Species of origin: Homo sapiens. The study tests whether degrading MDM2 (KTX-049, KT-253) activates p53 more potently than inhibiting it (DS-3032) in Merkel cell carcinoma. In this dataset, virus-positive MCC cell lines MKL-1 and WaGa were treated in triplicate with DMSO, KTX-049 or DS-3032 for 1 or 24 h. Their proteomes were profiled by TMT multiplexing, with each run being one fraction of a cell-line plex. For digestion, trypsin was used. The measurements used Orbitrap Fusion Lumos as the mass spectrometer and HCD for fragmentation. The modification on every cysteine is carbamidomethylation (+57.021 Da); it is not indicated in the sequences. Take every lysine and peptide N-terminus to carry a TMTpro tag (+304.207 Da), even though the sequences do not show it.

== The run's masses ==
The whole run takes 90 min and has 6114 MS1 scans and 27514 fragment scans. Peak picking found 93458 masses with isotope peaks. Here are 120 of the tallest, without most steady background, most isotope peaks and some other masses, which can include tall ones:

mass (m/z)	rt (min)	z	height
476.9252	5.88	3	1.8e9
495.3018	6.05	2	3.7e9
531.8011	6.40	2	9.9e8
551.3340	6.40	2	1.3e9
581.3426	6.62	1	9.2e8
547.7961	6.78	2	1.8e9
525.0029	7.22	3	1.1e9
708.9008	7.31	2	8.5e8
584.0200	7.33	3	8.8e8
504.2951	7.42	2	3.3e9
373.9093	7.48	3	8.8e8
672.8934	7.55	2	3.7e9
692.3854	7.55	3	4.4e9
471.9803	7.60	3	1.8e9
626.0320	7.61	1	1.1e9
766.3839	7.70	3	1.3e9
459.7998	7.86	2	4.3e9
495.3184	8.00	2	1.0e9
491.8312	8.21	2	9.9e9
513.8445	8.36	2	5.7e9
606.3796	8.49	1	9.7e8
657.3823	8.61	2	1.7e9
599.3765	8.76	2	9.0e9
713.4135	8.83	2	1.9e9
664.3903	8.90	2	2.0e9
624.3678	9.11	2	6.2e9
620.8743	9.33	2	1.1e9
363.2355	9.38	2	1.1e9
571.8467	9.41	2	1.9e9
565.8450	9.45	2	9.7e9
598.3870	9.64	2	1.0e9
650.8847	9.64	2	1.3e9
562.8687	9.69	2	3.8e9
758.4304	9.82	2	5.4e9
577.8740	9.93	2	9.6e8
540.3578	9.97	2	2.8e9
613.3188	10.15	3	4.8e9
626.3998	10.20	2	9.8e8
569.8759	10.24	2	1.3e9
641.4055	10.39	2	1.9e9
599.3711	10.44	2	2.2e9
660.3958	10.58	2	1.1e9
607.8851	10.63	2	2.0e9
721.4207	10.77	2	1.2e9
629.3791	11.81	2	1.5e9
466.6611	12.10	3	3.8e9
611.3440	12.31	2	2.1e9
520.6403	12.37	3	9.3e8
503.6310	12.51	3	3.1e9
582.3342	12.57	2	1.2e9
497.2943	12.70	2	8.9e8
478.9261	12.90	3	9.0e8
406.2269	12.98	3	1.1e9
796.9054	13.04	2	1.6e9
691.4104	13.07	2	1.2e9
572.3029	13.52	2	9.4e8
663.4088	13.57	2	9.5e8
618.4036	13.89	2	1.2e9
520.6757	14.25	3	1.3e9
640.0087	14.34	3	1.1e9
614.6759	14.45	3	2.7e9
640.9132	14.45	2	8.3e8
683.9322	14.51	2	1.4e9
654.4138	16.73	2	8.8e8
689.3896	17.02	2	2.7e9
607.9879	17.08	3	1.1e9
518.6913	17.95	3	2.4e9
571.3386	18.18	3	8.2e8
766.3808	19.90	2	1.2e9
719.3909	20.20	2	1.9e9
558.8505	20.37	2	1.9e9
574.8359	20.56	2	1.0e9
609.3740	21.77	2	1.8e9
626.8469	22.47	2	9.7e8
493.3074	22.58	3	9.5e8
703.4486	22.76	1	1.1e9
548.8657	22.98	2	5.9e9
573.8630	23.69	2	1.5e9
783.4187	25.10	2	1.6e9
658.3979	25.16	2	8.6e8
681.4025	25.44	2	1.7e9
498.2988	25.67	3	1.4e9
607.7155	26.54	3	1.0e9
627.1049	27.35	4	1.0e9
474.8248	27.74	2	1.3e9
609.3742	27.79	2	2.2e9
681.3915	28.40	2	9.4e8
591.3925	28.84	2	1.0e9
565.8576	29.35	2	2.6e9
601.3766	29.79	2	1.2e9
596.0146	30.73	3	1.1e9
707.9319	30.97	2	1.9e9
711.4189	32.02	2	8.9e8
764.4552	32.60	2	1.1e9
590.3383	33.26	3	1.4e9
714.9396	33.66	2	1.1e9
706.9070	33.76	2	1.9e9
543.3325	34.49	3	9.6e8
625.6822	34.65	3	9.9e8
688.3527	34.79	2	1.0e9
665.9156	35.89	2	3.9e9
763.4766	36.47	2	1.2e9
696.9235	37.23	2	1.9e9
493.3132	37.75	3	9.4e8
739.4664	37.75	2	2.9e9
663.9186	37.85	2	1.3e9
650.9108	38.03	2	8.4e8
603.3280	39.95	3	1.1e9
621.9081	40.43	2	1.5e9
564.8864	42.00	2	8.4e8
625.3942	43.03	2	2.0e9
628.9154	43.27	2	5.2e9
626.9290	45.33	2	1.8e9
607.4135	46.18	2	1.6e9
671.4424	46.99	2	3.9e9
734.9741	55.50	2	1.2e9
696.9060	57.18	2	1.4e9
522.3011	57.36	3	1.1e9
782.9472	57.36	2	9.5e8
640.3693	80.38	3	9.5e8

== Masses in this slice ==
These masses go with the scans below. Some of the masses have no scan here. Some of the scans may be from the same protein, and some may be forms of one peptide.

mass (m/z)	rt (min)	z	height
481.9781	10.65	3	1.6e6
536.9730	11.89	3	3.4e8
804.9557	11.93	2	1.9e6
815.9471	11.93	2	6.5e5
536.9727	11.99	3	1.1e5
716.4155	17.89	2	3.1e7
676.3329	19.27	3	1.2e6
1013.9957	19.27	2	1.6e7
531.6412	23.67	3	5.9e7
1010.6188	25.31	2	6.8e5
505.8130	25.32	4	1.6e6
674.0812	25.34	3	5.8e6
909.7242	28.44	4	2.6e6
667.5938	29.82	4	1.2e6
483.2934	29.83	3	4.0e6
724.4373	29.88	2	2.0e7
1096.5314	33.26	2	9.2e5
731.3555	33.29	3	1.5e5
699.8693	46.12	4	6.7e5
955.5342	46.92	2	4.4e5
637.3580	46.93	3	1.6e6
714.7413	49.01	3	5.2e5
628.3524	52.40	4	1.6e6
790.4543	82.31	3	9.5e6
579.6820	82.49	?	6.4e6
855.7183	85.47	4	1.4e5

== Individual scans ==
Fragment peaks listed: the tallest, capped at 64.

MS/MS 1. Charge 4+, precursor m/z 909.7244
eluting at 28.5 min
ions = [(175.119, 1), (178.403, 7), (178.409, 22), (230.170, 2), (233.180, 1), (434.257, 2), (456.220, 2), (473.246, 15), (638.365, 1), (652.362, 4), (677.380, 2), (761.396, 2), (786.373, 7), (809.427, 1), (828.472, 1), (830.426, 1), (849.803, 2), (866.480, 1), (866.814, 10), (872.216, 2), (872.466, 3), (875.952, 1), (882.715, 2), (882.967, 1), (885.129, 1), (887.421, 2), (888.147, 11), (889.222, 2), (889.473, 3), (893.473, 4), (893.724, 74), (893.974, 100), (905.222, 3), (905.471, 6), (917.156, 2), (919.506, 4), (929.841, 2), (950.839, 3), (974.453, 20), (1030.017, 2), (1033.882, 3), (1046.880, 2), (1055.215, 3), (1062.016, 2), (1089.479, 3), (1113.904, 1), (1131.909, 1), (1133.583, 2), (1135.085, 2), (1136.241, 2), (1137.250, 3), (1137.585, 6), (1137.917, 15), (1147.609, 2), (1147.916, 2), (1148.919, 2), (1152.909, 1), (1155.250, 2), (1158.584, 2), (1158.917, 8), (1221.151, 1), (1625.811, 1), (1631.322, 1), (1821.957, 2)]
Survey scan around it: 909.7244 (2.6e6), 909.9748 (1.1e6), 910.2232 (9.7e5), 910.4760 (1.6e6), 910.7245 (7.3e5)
Match: EAATLEVERPLPM(+15.99)EVEKN(+0.98)STPSEPGSGR [85%]
Fragment matches: 175.119 is y1, 434.257 is b1, 456.220 is y5-NH3, 473.246 is y5, 652.362 is b9^2+, 677.380 is b4, 761.396 is y12^2+, 786.373 is y8, 830.426 is y20^3+, 849.803 is b17^3+, 887.421 is y9, 888.147 is b18^3+, 893.724 is precursor-CH4SO^4+, 893.974 is precursor-CH4SO^4+ isotope, 905.222 is precursor-H2O^4+, 905.471 is precursor-NH3^4+, 917.156 is b19^3+, 919.506 is b6, 950.839 is b20^3+, 974.453 is y10, 1030.017 is y17-CH4SO^2+, 1055.215 is b23^3+, 1062.016 is y17^2+, 1089.479 is y11, 1147.609 is b8

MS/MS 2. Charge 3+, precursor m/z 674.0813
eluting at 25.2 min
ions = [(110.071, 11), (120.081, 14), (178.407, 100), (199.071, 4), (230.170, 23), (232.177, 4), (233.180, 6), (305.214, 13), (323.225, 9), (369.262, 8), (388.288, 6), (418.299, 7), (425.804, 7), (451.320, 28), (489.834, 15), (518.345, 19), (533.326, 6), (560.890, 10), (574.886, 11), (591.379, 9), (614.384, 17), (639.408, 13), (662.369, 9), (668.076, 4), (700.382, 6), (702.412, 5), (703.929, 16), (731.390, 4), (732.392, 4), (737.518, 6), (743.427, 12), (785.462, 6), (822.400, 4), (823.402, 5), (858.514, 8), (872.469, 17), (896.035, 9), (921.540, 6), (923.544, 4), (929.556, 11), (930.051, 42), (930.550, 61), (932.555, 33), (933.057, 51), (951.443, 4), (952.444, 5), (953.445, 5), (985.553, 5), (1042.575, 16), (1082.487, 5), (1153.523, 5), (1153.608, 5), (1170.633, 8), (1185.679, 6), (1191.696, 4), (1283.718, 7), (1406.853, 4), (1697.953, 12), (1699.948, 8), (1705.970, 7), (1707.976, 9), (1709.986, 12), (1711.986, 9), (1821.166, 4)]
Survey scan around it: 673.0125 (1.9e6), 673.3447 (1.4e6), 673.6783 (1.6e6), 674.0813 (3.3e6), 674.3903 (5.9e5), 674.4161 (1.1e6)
Match: KIQGIEEYK [99%]
Fragment matches: 305.214 is tag ion, 369.262 is b1^2+, 425.804 is b2^2+, 451.320 is y1, 489.834 is b3^2+, 518.345 is b4^2+, 574.886 is b5^2+, 614.384 is y2, 639.408 is b6^2+, 668.076 is precursor-H2O^3+, 703.929 is b7^2+, 737.518 is b1, 743.427 is y3, 785.462 is b8^2+, 872.469 is y4, 985.553 is y5, 1042.575 is y6, 1153.608 is y7-NH3, 1170.633 is y7, 1283.718 is y8, 1406.853 is b7

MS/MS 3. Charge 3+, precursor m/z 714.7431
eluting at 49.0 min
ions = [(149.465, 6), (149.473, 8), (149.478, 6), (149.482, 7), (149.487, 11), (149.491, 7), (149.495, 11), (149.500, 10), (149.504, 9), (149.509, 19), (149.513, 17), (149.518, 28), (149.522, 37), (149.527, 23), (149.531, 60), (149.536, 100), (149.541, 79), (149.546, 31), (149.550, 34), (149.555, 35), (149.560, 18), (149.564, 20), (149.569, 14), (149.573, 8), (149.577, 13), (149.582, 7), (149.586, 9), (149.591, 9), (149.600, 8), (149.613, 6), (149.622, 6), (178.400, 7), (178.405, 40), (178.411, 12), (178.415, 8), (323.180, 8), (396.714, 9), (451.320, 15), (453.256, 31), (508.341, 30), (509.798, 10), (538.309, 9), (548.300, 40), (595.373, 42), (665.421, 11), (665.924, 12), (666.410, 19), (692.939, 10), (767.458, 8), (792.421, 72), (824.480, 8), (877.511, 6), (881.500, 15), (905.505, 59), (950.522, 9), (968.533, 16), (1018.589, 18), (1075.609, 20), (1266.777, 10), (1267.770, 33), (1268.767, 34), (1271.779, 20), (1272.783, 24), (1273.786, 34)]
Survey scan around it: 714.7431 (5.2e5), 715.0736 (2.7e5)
Match: GGEPFLIGVSGGTASGK [99%]
Fragment matches: 451.320 is y1, 508.341 is y2, 548.300 is b3, 595.373 is y3, 666.410 is y4, 767.458 is y5, 792.421 is b5, 824.480 is y6, 877.511 is a6, 881.500 is y7, 905.505 is b6, 950.522 is y8-H2O, 968.533 is y8, 1018.589 is b7, 1075.609 is b8

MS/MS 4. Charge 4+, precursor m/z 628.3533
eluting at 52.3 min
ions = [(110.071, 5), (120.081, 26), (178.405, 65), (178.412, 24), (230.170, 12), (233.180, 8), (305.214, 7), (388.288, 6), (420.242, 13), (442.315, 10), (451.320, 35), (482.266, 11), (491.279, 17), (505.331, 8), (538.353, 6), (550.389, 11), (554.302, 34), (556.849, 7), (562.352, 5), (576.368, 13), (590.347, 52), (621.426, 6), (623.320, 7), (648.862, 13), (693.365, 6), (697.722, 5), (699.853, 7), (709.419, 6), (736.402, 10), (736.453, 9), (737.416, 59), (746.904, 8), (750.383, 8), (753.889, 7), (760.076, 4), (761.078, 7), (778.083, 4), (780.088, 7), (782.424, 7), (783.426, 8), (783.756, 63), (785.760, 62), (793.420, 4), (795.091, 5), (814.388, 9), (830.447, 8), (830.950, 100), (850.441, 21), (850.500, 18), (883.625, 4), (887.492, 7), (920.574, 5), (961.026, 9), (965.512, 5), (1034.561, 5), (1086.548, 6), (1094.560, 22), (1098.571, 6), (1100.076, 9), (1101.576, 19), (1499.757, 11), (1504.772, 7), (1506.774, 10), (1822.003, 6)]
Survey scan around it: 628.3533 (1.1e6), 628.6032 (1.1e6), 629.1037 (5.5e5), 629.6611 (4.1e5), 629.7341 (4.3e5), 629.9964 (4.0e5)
Match: DAVFIPAGWDNDKK with a sodium ion in place of a proton (+21.982 Da) (unlocalised) [90%]
Fragment matches: 120.081 is F immonium, 305.214 is tag ion, 420.242 is b1, 442.315 is y2^2+, 451.320 is y1, 491.279 is b2, 554.302 is y9^3+, 556.849 is y4^2+, 562.352 is a3, 590.347 is b3, 697.722 is y13^3+, 709.419 is a4, 737.416 is b4, 746.904 is y7^2+, 782.424 is y8^2+, 830.950 is y9^2+, 850.500 is b5, 883.625 is y2, 887.492 is y10^2+, 961.026 is y11^2+

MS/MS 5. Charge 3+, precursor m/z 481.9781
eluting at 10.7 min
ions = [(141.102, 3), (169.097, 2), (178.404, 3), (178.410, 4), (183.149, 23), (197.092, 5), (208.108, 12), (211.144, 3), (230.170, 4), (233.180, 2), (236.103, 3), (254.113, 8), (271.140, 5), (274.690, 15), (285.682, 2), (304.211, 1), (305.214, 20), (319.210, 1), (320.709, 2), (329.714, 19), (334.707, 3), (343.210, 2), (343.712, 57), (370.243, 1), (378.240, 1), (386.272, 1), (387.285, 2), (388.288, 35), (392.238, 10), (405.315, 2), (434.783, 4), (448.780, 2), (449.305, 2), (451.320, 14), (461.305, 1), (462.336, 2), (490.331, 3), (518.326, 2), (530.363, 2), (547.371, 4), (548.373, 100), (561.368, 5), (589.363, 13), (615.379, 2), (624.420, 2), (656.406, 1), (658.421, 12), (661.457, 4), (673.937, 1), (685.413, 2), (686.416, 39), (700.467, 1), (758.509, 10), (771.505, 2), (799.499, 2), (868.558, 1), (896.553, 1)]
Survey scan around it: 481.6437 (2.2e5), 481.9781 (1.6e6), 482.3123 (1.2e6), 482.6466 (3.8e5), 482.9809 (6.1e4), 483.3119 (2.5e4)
Match: GPLNPLPK [98%]
Fragment matches: 274.690 is y2^2+, 305.214 is tag ion, 451.320 is y1, 530.363 is y2-H2O, 548.373 is y2, 658.421 is a4, 661.457 is y3, 686.416 is b4, 758.509 is y4, 868.558 is a6, 896.553 is b6

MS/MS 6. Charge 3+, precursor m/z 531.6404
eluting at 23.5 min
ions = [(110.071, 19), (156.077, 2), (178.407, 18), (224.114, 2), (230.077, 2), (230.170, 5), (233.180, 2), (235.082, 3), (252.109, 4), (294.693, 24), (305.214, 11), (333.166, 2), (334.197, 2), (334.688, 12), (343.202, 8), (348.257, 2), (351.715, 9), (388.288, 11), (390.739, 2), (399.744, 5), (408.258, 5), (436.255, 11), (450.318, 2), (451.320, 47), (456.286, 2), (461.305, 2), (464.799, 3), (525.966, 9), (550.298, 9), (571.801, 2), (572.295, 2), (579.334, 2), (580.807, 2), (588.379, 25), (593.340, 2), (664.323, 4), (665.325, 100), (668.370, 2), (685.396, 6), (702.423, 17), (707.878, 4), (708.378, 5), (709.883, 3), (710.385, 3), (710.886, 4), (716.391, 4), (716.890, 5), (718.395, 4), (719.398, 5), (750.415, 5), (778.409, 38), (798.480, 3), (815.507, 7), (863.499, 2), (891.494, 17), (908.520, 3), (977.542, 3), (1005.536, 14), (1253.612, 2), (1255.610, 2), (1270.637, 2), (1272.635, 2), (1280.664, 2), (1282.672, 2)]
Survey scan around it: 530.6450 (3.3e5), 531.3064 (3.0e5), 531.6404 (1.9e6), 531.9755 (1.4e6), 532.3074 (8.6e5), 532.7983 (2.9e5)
Match: MNDILNHK [99%]
Fragment matches: 110.071 is H immonium, 224.114 is int NH-CO, 230.077 is int ND, 252.109 is int NH, 294.693 is y2^2+, 305.214 is tag ion, 343.202 is y3-NH3^2+, 351.715 is y3^2+, 399.744 is y4-NH3^2+, 408.258 is y4^2+, 436.255 is b1, 451.320 is y1, 456.286 is y5-NH3^2+, 464.799 is y5^2+, 525.966 is precursor-NH3^3+, 550.298 is b2, 571.801 is b7^2+, 579.334 is y7^2+, 588.379 is y2, 665.325 is b3, 685.396 is y3-NH3, 702.423 is y3, 750.415 is a4, 778.409 is b4, 798.480 is y4-NH3, 815.507 is y4, 863.499 is a5, 891.494 is b5, 977.542 is a6, 1005.536 is b6

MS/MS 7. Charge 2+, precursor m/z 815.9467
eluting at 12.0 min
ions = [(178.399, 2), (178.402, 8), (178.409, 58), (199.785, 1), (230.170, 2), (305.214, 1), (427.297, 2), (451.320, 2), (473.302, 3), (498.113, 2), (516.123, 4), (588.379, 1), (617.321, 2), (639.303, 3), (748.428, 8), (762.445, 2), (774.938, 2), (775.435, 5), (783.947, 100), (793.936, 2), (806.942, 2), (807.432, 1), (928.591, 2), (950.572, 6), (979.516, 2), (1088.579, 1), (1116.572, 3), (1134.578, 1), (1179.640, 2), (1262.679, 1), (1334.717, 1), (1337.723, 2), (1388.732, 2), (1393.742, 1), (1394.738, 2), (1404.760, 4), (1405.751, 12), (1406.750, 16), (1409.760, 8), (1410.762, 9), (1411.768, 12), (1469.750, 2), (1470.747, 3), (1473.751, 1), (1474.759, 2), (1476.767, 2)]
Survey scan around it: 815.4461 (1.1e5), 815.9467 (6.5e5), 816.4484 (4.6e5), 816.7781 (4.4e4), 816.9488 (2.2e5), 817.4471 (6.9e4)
Match: M(+15.99)NDILNHK with a sodium ion in place of a proton (+21.982 Da); the site is not settled [40%]
Fragment matches: 305.214 is tag ion, 451.320 is y1, 588.379 is y2, 639.303 is b3-CH4SO, 783.947 is precursor-CH4SO^2+, 806.942 is precursor-H2O^2+, 807.432 is precursor-NH3^2+, 928.591 is y5, 979.516 is b6-CH4SO, 1116.572 is b7-CH4SO, 1179.640 is y7

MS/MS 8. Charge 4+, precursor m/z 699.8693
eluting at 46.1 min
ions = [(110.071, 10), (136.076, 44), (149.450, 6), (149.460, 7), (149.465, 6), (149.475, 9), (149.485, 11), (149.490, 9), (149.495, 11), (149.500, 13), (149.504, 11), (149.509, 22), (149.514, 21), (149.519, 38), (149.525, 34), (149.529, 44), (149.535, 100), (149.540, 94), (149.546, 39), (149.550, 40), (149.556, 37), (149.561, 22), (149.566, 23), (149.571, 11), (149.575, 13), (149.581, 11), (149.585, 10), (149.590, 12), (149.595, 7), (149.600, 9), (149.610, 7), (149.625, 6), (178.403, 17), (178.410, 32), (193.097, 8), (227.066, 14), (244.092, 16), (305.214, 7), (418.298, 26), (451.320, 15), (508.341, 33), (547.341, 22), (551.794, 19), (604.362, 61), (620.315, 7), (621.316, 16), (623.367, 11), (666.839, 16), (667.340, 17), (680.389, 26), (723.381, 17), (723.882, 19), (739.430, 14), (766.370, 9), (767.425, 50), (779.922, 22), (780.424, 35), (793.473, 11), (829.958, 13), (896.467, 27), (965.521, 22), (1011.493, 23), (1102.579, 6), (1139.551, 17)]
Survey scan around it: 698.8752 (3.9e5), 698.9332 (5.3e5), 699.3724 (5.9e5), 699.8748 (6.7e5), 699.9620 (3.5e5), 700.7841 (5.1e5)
Match: IEGYEDQVLITEHGDLGN(+0.98)GK [99%]
Fragment matches: 110.071 is H immonium, 136.076 is Y immonium, 305.214 is tag ion, 418.298 is b1, 451.320 is y1, 508.341 is y2, 547.341 is b2, 551.794 is y8^2+, 604.362 is b3, 623.367 is y3, 666.839 is y10^2+, 667.340 is y10^2+ isotope, 680.389 is y4, 723.381 is y11^2+, 723.882 is y11^2+ isotope, 739.430 is a4, 767.425 is b4, 779.922 is y12^2+, 780.424 is y12^2+ isotope, 793.473 is y5, 896.467 is b5, 965.521 is y7, 1011.493 is b6, 1102.579 is y8, 1139.551 is b7

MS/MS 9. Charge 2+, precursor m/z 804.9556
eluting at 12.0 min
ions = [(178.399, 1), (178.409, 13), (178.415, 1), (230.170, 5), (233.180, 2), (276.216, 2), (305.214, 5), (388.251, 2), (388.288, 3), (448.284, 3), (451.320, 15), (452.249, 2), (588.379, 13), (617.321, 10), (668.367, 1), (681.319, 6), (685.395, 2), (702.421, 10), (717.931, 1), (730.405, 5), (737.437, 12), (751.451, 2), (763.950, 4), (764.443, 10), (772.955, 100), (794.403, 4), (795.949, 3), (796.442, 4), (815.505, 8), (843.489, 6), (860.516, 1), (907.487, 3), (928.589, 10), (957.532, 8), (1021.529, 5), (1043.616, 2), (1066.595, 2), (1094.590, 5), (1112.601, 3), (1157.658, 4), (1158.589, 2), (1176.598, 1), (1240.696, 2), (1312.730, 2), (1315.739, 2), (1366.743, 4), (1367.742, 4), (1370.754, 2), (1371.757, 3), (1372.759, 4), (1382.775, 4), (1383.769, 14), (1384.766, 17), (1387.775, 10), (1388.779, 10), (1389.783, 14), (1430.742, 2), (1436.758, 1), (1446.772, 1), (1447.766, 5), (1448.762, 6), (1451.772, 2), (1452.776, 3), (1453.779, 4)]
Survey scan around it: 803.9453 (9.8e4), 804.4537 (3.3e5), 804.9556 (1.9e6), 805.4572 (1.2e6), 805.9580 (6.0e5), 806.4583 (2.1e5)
Compared with scan 6, the neutral mass is about 16.00 Da heavier. Recurring here: scan 6's y1, y2, y3 and y4. Moved by the same mass: that scan's b1 to 452.249, b3 to 681.319, b4 to 794.403, b5 to 907.487, b6 to 1021.529.
Match: M(+15.99)NDILNHK [99%]
Fragment matches: 305.214 is tag ion, 451.320 is y1, 452.249 is b1, 588.379 is y2, 617.321 is b3-CH4SO, 681.319 is b3, 685.395 is y3-NH3, 702.421 is y3, 730.405 is b4-CH4SO, 772.955 is precursor-CH4SO^2+, 794.403 is b4, 795.949 is precursor-H2O^2+, 796.442 is precursor-NH3^2+, 815.505 is y4, 843.489 is b5-CH4SO, 907.487 is b5, 928.589 is y5, 957.532 is b6-CH4SO, 1021.529 is b6, 1043.616 is y6, 1094.590 is b7-CH4SO, 1157.658 is y7, 1158.589 is b7

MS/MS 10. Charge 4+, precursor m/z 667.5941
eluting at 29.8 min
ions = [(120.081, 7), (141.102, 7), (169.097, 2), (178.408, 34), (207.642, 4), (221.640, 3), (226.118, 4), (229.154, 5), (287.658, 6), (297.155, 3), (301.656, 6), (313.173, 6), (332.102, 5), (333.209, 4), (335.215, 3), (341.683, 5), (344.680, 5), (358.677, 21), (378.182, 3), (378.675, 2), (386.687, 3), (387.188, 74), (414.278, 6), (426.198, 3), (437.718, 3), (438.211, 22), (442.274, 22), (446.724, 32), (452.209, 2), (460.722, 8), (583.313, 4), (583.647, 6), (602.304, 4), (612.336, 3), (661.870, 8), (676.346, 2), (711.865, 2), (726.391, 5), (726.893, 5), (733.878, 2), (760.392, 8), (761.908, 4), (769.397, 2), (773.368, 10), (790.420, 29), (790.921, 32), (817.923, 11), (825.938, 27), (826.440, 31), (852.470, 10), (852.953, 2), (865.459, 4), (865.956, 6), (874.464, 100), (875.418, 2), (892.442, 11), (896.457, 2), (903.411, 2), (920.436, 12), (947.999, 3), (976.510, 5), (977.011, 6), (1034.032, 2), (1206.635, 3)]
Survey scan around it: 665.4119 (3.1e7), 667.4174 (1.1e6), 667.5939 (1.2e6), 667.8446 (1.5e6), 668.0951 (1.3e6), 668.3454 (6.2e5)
Match: HCNGFPAGAEVTNRPSPWRPL [99%]
Fragment matches: 120.081 is F immonium, 141.102 is int PA-CO, 169.097 is int PA, 221.640 is b1^2+, 226.118 is int PAG, 229.154 is y2, 297.155 is int PAGA, 301.656 is b2^2+, 332.102 is int CNG, 358.677 is b3^2+, 378.182 is b4-H2O^2+, 378.675 is b4-NH3^2+, 387.188 is b4^2+, 414.278 is a1, 426.198 is int PAGAE, 442.274 is b1, 452.209 is b5-NH3^2+, 460.722 is b5^2+, 583.313 is y16^3+, 583.647 is y16^3+ isotope, 602.304 is b2, 612.336 is y10^2+, 661.870 is y11^2+, 726.391 is y12^2+, 726.893 is y12^2+ isotope, 761.908 is y13^2+, 773.368 is b4, 790.420 is y14^2+, 790.921 is y14^2+ isotope, 825.938 is y15^2+, 826.440 is y15^2+ isotope, 852.470 is y7, 865.459 is y16-H2O^2+, 865.956 is y16-NH3^2+, 874.464 is y16^2+, 892.442 is a5, 903.411 is b5-NH3, 920.436 is b5, 947.999 is y17^2+, 976.510 is y18^2+, 977.011 is y18^2+ isotope, 1206.635 is y10-NH3

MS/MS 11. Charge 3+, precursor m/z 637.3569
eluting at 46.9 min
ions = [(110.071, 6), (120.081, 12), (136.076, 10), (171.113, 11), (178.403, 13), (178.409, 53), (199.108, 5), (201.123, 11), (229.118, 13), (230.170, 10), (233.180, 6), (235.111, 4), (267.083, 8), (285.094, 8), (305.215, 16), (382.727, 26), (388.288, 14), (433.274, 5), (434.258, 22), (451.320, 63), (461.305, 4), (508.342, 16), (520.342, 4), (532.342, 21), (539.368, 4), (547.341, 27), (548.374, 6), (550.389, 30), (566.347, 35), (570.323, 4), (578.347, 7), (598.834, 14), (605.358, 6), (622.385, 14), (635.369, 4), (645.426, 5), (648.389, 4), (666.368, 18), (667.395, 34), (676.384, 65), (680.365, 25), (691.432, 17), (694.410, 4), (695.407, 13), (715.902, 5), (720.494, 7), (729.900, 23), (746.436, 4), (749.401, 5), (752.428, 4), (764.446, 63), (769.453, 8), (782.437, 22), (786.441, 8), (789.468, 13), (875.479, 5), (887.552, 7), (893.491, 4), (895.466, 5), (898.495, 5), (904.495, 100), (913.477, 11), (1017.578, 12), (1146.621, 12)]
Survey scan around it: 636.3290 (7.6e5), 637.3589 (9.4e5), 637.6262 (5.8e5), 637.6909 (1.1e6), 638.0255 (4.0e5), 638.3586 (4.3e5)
Match: EIEIDIEPTDK [99%]
Fragment matches: 171.113 is int PT-CO, 199.108 is int PT, 201.123 is int ID-CO, 229.118 is int ID, 305.215 is tag ion, 382.727 is y4^2+, 434.258 is b1, 451.320 is y1, 547.341 is b2, 566.347 is y2, 648.389 is a3, 667.395 is y3, 676.384 is b3, 729.900 is y10-H2O^2+, 746.436 is y4-H2O, 764.446 is y4, 789.468 is b4, 875.479 is y5-H2O, 893.491 is y5, 904.495 is b5, 1017.578 is b6, 1146.621 is b7

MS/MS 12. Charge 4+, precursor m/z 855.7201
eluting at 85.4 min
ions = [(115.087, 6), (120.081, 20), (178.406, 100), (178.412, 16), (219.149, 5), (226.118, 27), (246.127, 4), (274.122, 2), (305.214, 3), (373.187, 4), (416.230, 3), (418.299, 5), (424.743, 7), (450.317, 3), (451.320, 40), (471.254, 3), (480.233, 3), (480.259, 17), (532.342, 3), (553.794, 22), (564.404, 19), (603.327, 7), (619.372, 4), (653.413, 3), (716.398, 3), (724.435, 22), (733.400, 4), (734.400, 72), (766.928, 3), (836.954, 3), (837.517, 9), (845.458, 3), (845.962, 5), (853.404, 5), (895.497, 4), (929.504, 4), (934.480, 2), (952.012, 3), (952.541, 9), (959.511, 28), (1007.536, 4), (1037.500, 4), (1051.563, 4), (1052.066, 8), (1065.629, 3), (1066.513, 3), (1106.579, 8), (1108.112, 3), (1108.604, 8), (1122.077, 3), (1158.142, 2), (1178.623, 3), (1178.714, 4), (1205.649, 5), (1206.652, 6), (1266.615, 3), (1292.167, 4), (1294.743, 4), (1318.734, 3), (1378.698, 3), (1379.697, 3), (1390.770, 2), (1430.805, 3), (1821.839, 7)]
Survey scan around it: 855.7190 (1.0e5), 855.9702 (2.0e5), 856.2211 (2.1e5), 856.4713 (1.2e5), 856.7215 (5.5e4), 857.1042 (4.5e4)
Match: LNSDPQFVLAQNVGTTHDLLDICLK [99%]
Fragment matches: 120.081 is F immonium, 226.118 is int PQ, 246.127 is int IC-CO, 274.122 is int IC, 305.214 is tag ion, 373.187 is int PQF, 418.299 is b1, 451.320 is y1, 532.342 is b2, 564.404 is y2, 619.372 is b3, 724.435 is y3, 734.400 is b4, 836.954 is y12-NH3^2+, 837.517 is y4, 845.458 is y12^2+, 952.012 is y14^2+, 952.541 is y5, 959.511 is b6, 1007.536 is y15-NH3^2+, 1051.563 is y16^2+, 1052.066 is y16^2+ isotope, 1065.629 is y6, 1106.579 is b7, 1108.112 is y17^2+, 1178.714 is y7, 1205.649 is b8, 1206.652 is b8 isotope, 1292.167 is b21^2+, 1318.734 is b9, 1430.805 is y9

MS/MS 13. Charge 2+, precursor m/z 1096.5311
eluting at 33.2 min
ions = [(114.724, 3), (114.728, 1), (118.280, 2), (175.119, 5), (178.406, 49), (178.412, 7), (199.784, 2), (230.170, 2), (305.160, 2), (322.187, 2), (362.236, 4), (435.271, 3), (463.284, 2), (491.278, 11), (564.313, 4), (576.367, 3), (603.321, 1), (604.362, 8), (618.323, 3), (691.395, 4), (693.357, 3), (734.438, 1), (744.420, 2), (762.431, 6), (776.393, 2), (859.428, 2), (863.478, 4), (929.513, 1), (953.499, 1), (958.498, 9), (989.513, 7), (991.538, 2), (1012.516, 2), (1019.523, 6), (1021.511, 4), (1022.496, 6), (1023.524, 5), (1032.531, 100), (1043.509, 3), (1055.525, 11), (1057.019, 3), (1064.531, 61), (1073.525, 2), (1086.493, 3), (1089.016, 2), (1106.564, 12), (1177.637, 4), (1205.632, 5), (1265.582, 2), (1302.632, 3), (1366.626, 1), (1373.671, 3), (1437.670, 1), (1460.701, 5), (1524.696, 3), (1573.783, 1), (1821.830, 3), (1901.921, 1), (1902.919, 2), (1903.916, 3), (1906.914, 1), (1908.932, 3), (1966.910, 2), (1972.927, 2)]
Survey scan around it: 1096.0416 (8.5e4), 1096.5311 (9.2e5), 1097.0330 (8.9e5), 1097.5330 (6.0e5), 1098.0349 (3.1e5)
Match: GEISATQDVM(+15.99)M(+15.99)EEIFR [99%]
Fragment matches: 175.119 is y1, 305.160 is y2-NH3, 322.187 is y2, 362.236 is b1, 435.271 is y3, 463.284 is a2, 491.278 is b2, 564.313 is y4, 576.367 is a3, 604.362 is b3, 691.395 is b4, 693.357 is y5, 734.438 is a5, 744.420 is b5-H2O, 762.431 is b5, 776.393 is y6-CH4SO, 863.478 is b6, 991.538 is b7, 1022.496 is y8-CH4SO, 1064.531 is precursor-CH4SO^2+, 1086.493 is y8, 1106.564 is b8, 1177.637 is a9, 1205.632 is b9, 1265.582 is y10-CH4SO, 1366.626 is y11-CH4SO, 1437.670 is y12-CH4SO, 1524.696 is y13-CH4SO

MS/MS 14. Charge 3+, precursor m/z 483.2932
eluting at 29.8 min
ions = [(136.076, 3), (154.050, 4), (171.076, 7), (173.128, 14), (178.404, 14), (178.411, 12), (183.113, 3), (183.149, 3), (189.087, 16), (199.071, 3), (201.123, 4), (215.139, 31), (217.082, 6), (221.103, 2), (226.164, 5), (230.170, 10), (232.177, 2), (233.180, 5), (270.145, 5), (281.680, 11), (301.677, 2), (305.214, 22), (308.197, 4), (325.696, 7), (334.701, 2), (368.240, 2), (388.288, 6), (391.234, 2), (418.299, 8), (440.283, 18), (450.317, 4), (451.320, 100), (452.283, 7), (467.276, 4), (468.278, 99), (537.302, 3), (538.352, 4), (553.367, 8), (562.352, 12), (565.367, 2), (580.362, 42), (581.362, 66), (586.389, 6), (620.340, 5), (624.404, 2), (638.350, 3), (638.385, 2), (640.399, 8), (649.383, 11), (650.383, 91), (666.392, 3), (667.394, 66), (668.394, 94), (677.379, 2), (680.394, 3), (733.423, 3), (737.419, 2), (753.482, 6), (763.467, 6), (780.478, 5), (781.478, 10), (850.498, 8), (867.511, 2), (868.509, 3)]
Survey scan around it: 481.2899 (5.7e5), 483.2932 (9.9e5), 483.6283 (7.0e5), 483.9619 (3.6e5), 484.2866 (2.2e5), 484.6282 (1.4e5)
Match: YISLSEK [95%]; YLSLSEK [5%]
Fragment matches (top candidate): 136.076 is Y immonium, 173.128 is int IS-CO, 183.113 is int IS-H2O, 189.087 is int SE-CO, 199.071 is int SE-H2O, 201.123 is int IS, 217.082 is int SE, 226.164 is y1^2+, 281.680 is y2-H2O^2+, 305.214 is tag ion, 440.283 is a1, 451.320 is y1, 468.278 is b1, 553.367 is a2, 562.352 is y2-H2O, 580.362 is y2, 581.362 is b2, 640.399 is a3, 649.383 is y3-H2O, 650.383 is b3-H2O, 667.394 is y3, 668.394 is b3, 753.482 is a4, 763.467 is b4-H2O, 780.478 is y4, 781.478 is b4, 850.498 is b5-H2O, 867.511 is y5, 868.509 is b5

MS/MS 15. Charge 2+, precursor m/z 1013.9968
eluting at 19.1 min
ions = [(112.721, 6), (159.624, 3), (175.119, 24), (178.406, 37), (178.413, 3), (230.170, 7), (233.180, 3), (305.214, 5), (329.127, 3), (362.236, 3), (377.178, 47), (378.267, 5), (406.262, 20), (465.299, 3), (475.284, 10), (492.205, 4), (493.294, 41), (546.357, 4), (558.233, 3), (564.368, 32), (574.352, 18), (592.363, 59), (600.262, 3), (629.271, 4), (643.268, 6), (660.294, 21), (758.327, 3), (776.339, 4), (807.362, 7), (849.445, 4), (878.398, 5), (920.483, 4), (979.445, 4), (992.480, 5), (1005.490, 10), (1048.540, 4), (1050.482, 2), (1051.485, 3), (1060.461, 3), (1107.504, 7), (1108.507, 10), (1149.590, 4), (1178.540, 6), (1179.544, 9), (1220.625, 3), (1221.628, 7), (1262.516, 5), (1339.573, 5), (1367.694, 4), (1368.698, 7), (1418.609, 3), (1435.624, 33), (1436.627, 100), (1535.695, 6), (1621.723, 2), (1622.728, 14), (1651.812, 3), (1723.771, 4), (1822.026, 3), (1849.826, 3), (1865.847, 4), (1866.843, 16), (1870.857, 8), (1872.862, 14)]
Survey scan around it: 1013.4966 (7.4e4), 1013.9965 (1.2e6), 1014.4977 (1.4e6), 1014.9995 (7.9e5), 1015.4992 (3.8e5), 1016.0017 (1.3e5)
Match: TSVPCAGATAFPADSDR [99%]
Fragment matches: 175.119 is y1, 305.214 is tag ion, 329.127 is int PCA, 377.178 is y3, 378.267 is a1, 406.262 is b1, 465.299 is a2, 475.284 is b2-H2O, 492.205 is y4, 493.294 is b2, 558.233 is int PCAGAT, 564.368 is a3, 574.352 is b3-H2O, 592.363 is b3, 643.268 is y6-NH3, 660.294 is y6, 807.362 is y7, 849.445 is b5, 878.398 is y8, 920.483 is b6, 979.445 is y9, 1005.490 is precursor-NH3^2+, 1048.540 is b8, 1050.482 is y10, 1051.485 is y10 isotope, 1107.504 is y11, 1149.590 is b9, 1178.540 is y12, 1220.625 is b10, 1367.694 is b11, 1368.698 is b11 isotope, 1418.609 is y14-NH3, 1435.624 is y14, 1621.723 is y16

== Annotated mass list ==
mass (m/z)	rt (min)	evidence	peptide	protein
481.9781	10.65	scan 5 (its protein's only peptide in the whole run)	GPLNPLPK	THSD1 (rests on one peptide)
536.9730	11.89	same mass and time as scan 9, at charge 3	M(+15.99)NDILNHK	BLMH
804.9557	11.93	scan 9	M(+15.99)NDILNHK	BLMH
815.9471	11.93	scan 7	M(+15.99)NDILNHK with a sodium ion in place of a proton (+21.982 Da); the site is not settled (only a guess)	BLMH, if the peptide is right
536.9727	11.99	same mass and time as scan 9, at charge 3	M(+15.99)NDILNHK	BLMH
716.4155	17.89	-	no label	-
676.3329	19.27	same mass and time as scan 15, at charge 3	TSVPCAGATAFPADSDR	ATG4B
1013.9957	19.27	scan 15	TSVPCAGATAFPADSDR	ATG4B
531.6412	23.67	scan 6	MNDILNHK	BLMH
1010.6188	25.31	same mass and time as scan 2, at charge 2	KIQGIEEYK	DYNC1LI1
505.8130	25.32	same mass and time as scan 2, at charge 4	KIQGIEEYK	DYNC1LI1
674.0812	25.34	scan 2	KIQGIEEYK	DYNC1LI1
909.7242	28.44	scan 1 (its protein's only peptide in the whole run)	EAATLEVERPLPM(+15.99)EVEKN(+0.98)STPSEPGSGR	HDGF (rests on one peptide)
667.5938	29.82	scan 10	HCNGFPAGAEVTNRPSPWRPL	ATG4B
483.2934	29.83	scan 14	YISLSEK	PI4KA (or a close relative)
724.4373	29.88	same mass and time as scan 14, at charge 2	YISLSEK	PI4KA (or a close relative)
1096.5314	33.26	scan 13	GEISATQDVM(+15.99)M(+15.99)EEIFR	BLMH
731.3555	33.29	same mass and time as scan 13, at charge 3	GEISATQDVM(+15.99)M(+15.99)EEIFR	BLMH
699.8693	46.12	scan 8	IEGYEDQVLITEHGDLGN(+0.98)GK	CAPZA2
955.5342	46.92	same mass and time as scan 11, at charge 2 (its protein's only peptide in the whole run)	EIEIDIEPTDK	NEDD8 (rests on one peptide)
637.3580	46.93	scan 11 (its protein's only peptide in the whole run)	EIEIDIEPTDK	NEDD8 (rests on one peptide)
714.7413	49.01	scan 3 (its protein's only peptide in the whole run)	GGEPFLIGVSGGTASGK	UCK2 (rests on one peptide)
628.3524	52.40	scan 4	DAVFIPAGWDNDKK with a sodium ion in place of a proton (+21.982 Da); the site is not settled	DYNC1LI1
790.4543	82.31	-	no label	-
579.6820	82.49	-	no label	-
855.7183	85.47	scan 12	LNSDPQFVLAQNVGTTHDLLDICLK	BLMH

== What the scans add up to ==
- Scans 2 and 4: 2 peptides of Cytoplasmic dynein 1 light intermediate chain 1 (DYNC1LI1, Q9Y6G9). These scans cover residues 86-94 and 319-332 of its 523 residues.
- Scans 6, 9, 12 and 13: 3 peptides of Bleomycin hydrolase (BLMH, Q13867). These scans cover residues 18-42, 177-184 and 203-218 of its 455 residues. Scan 7 may belong here too.
- Scans 10 and 15: 2 peptides of Cysteine protease ATG4B (ATG4B, Q9Y4P1). These scans cover residues 185-222 of its 393 residues.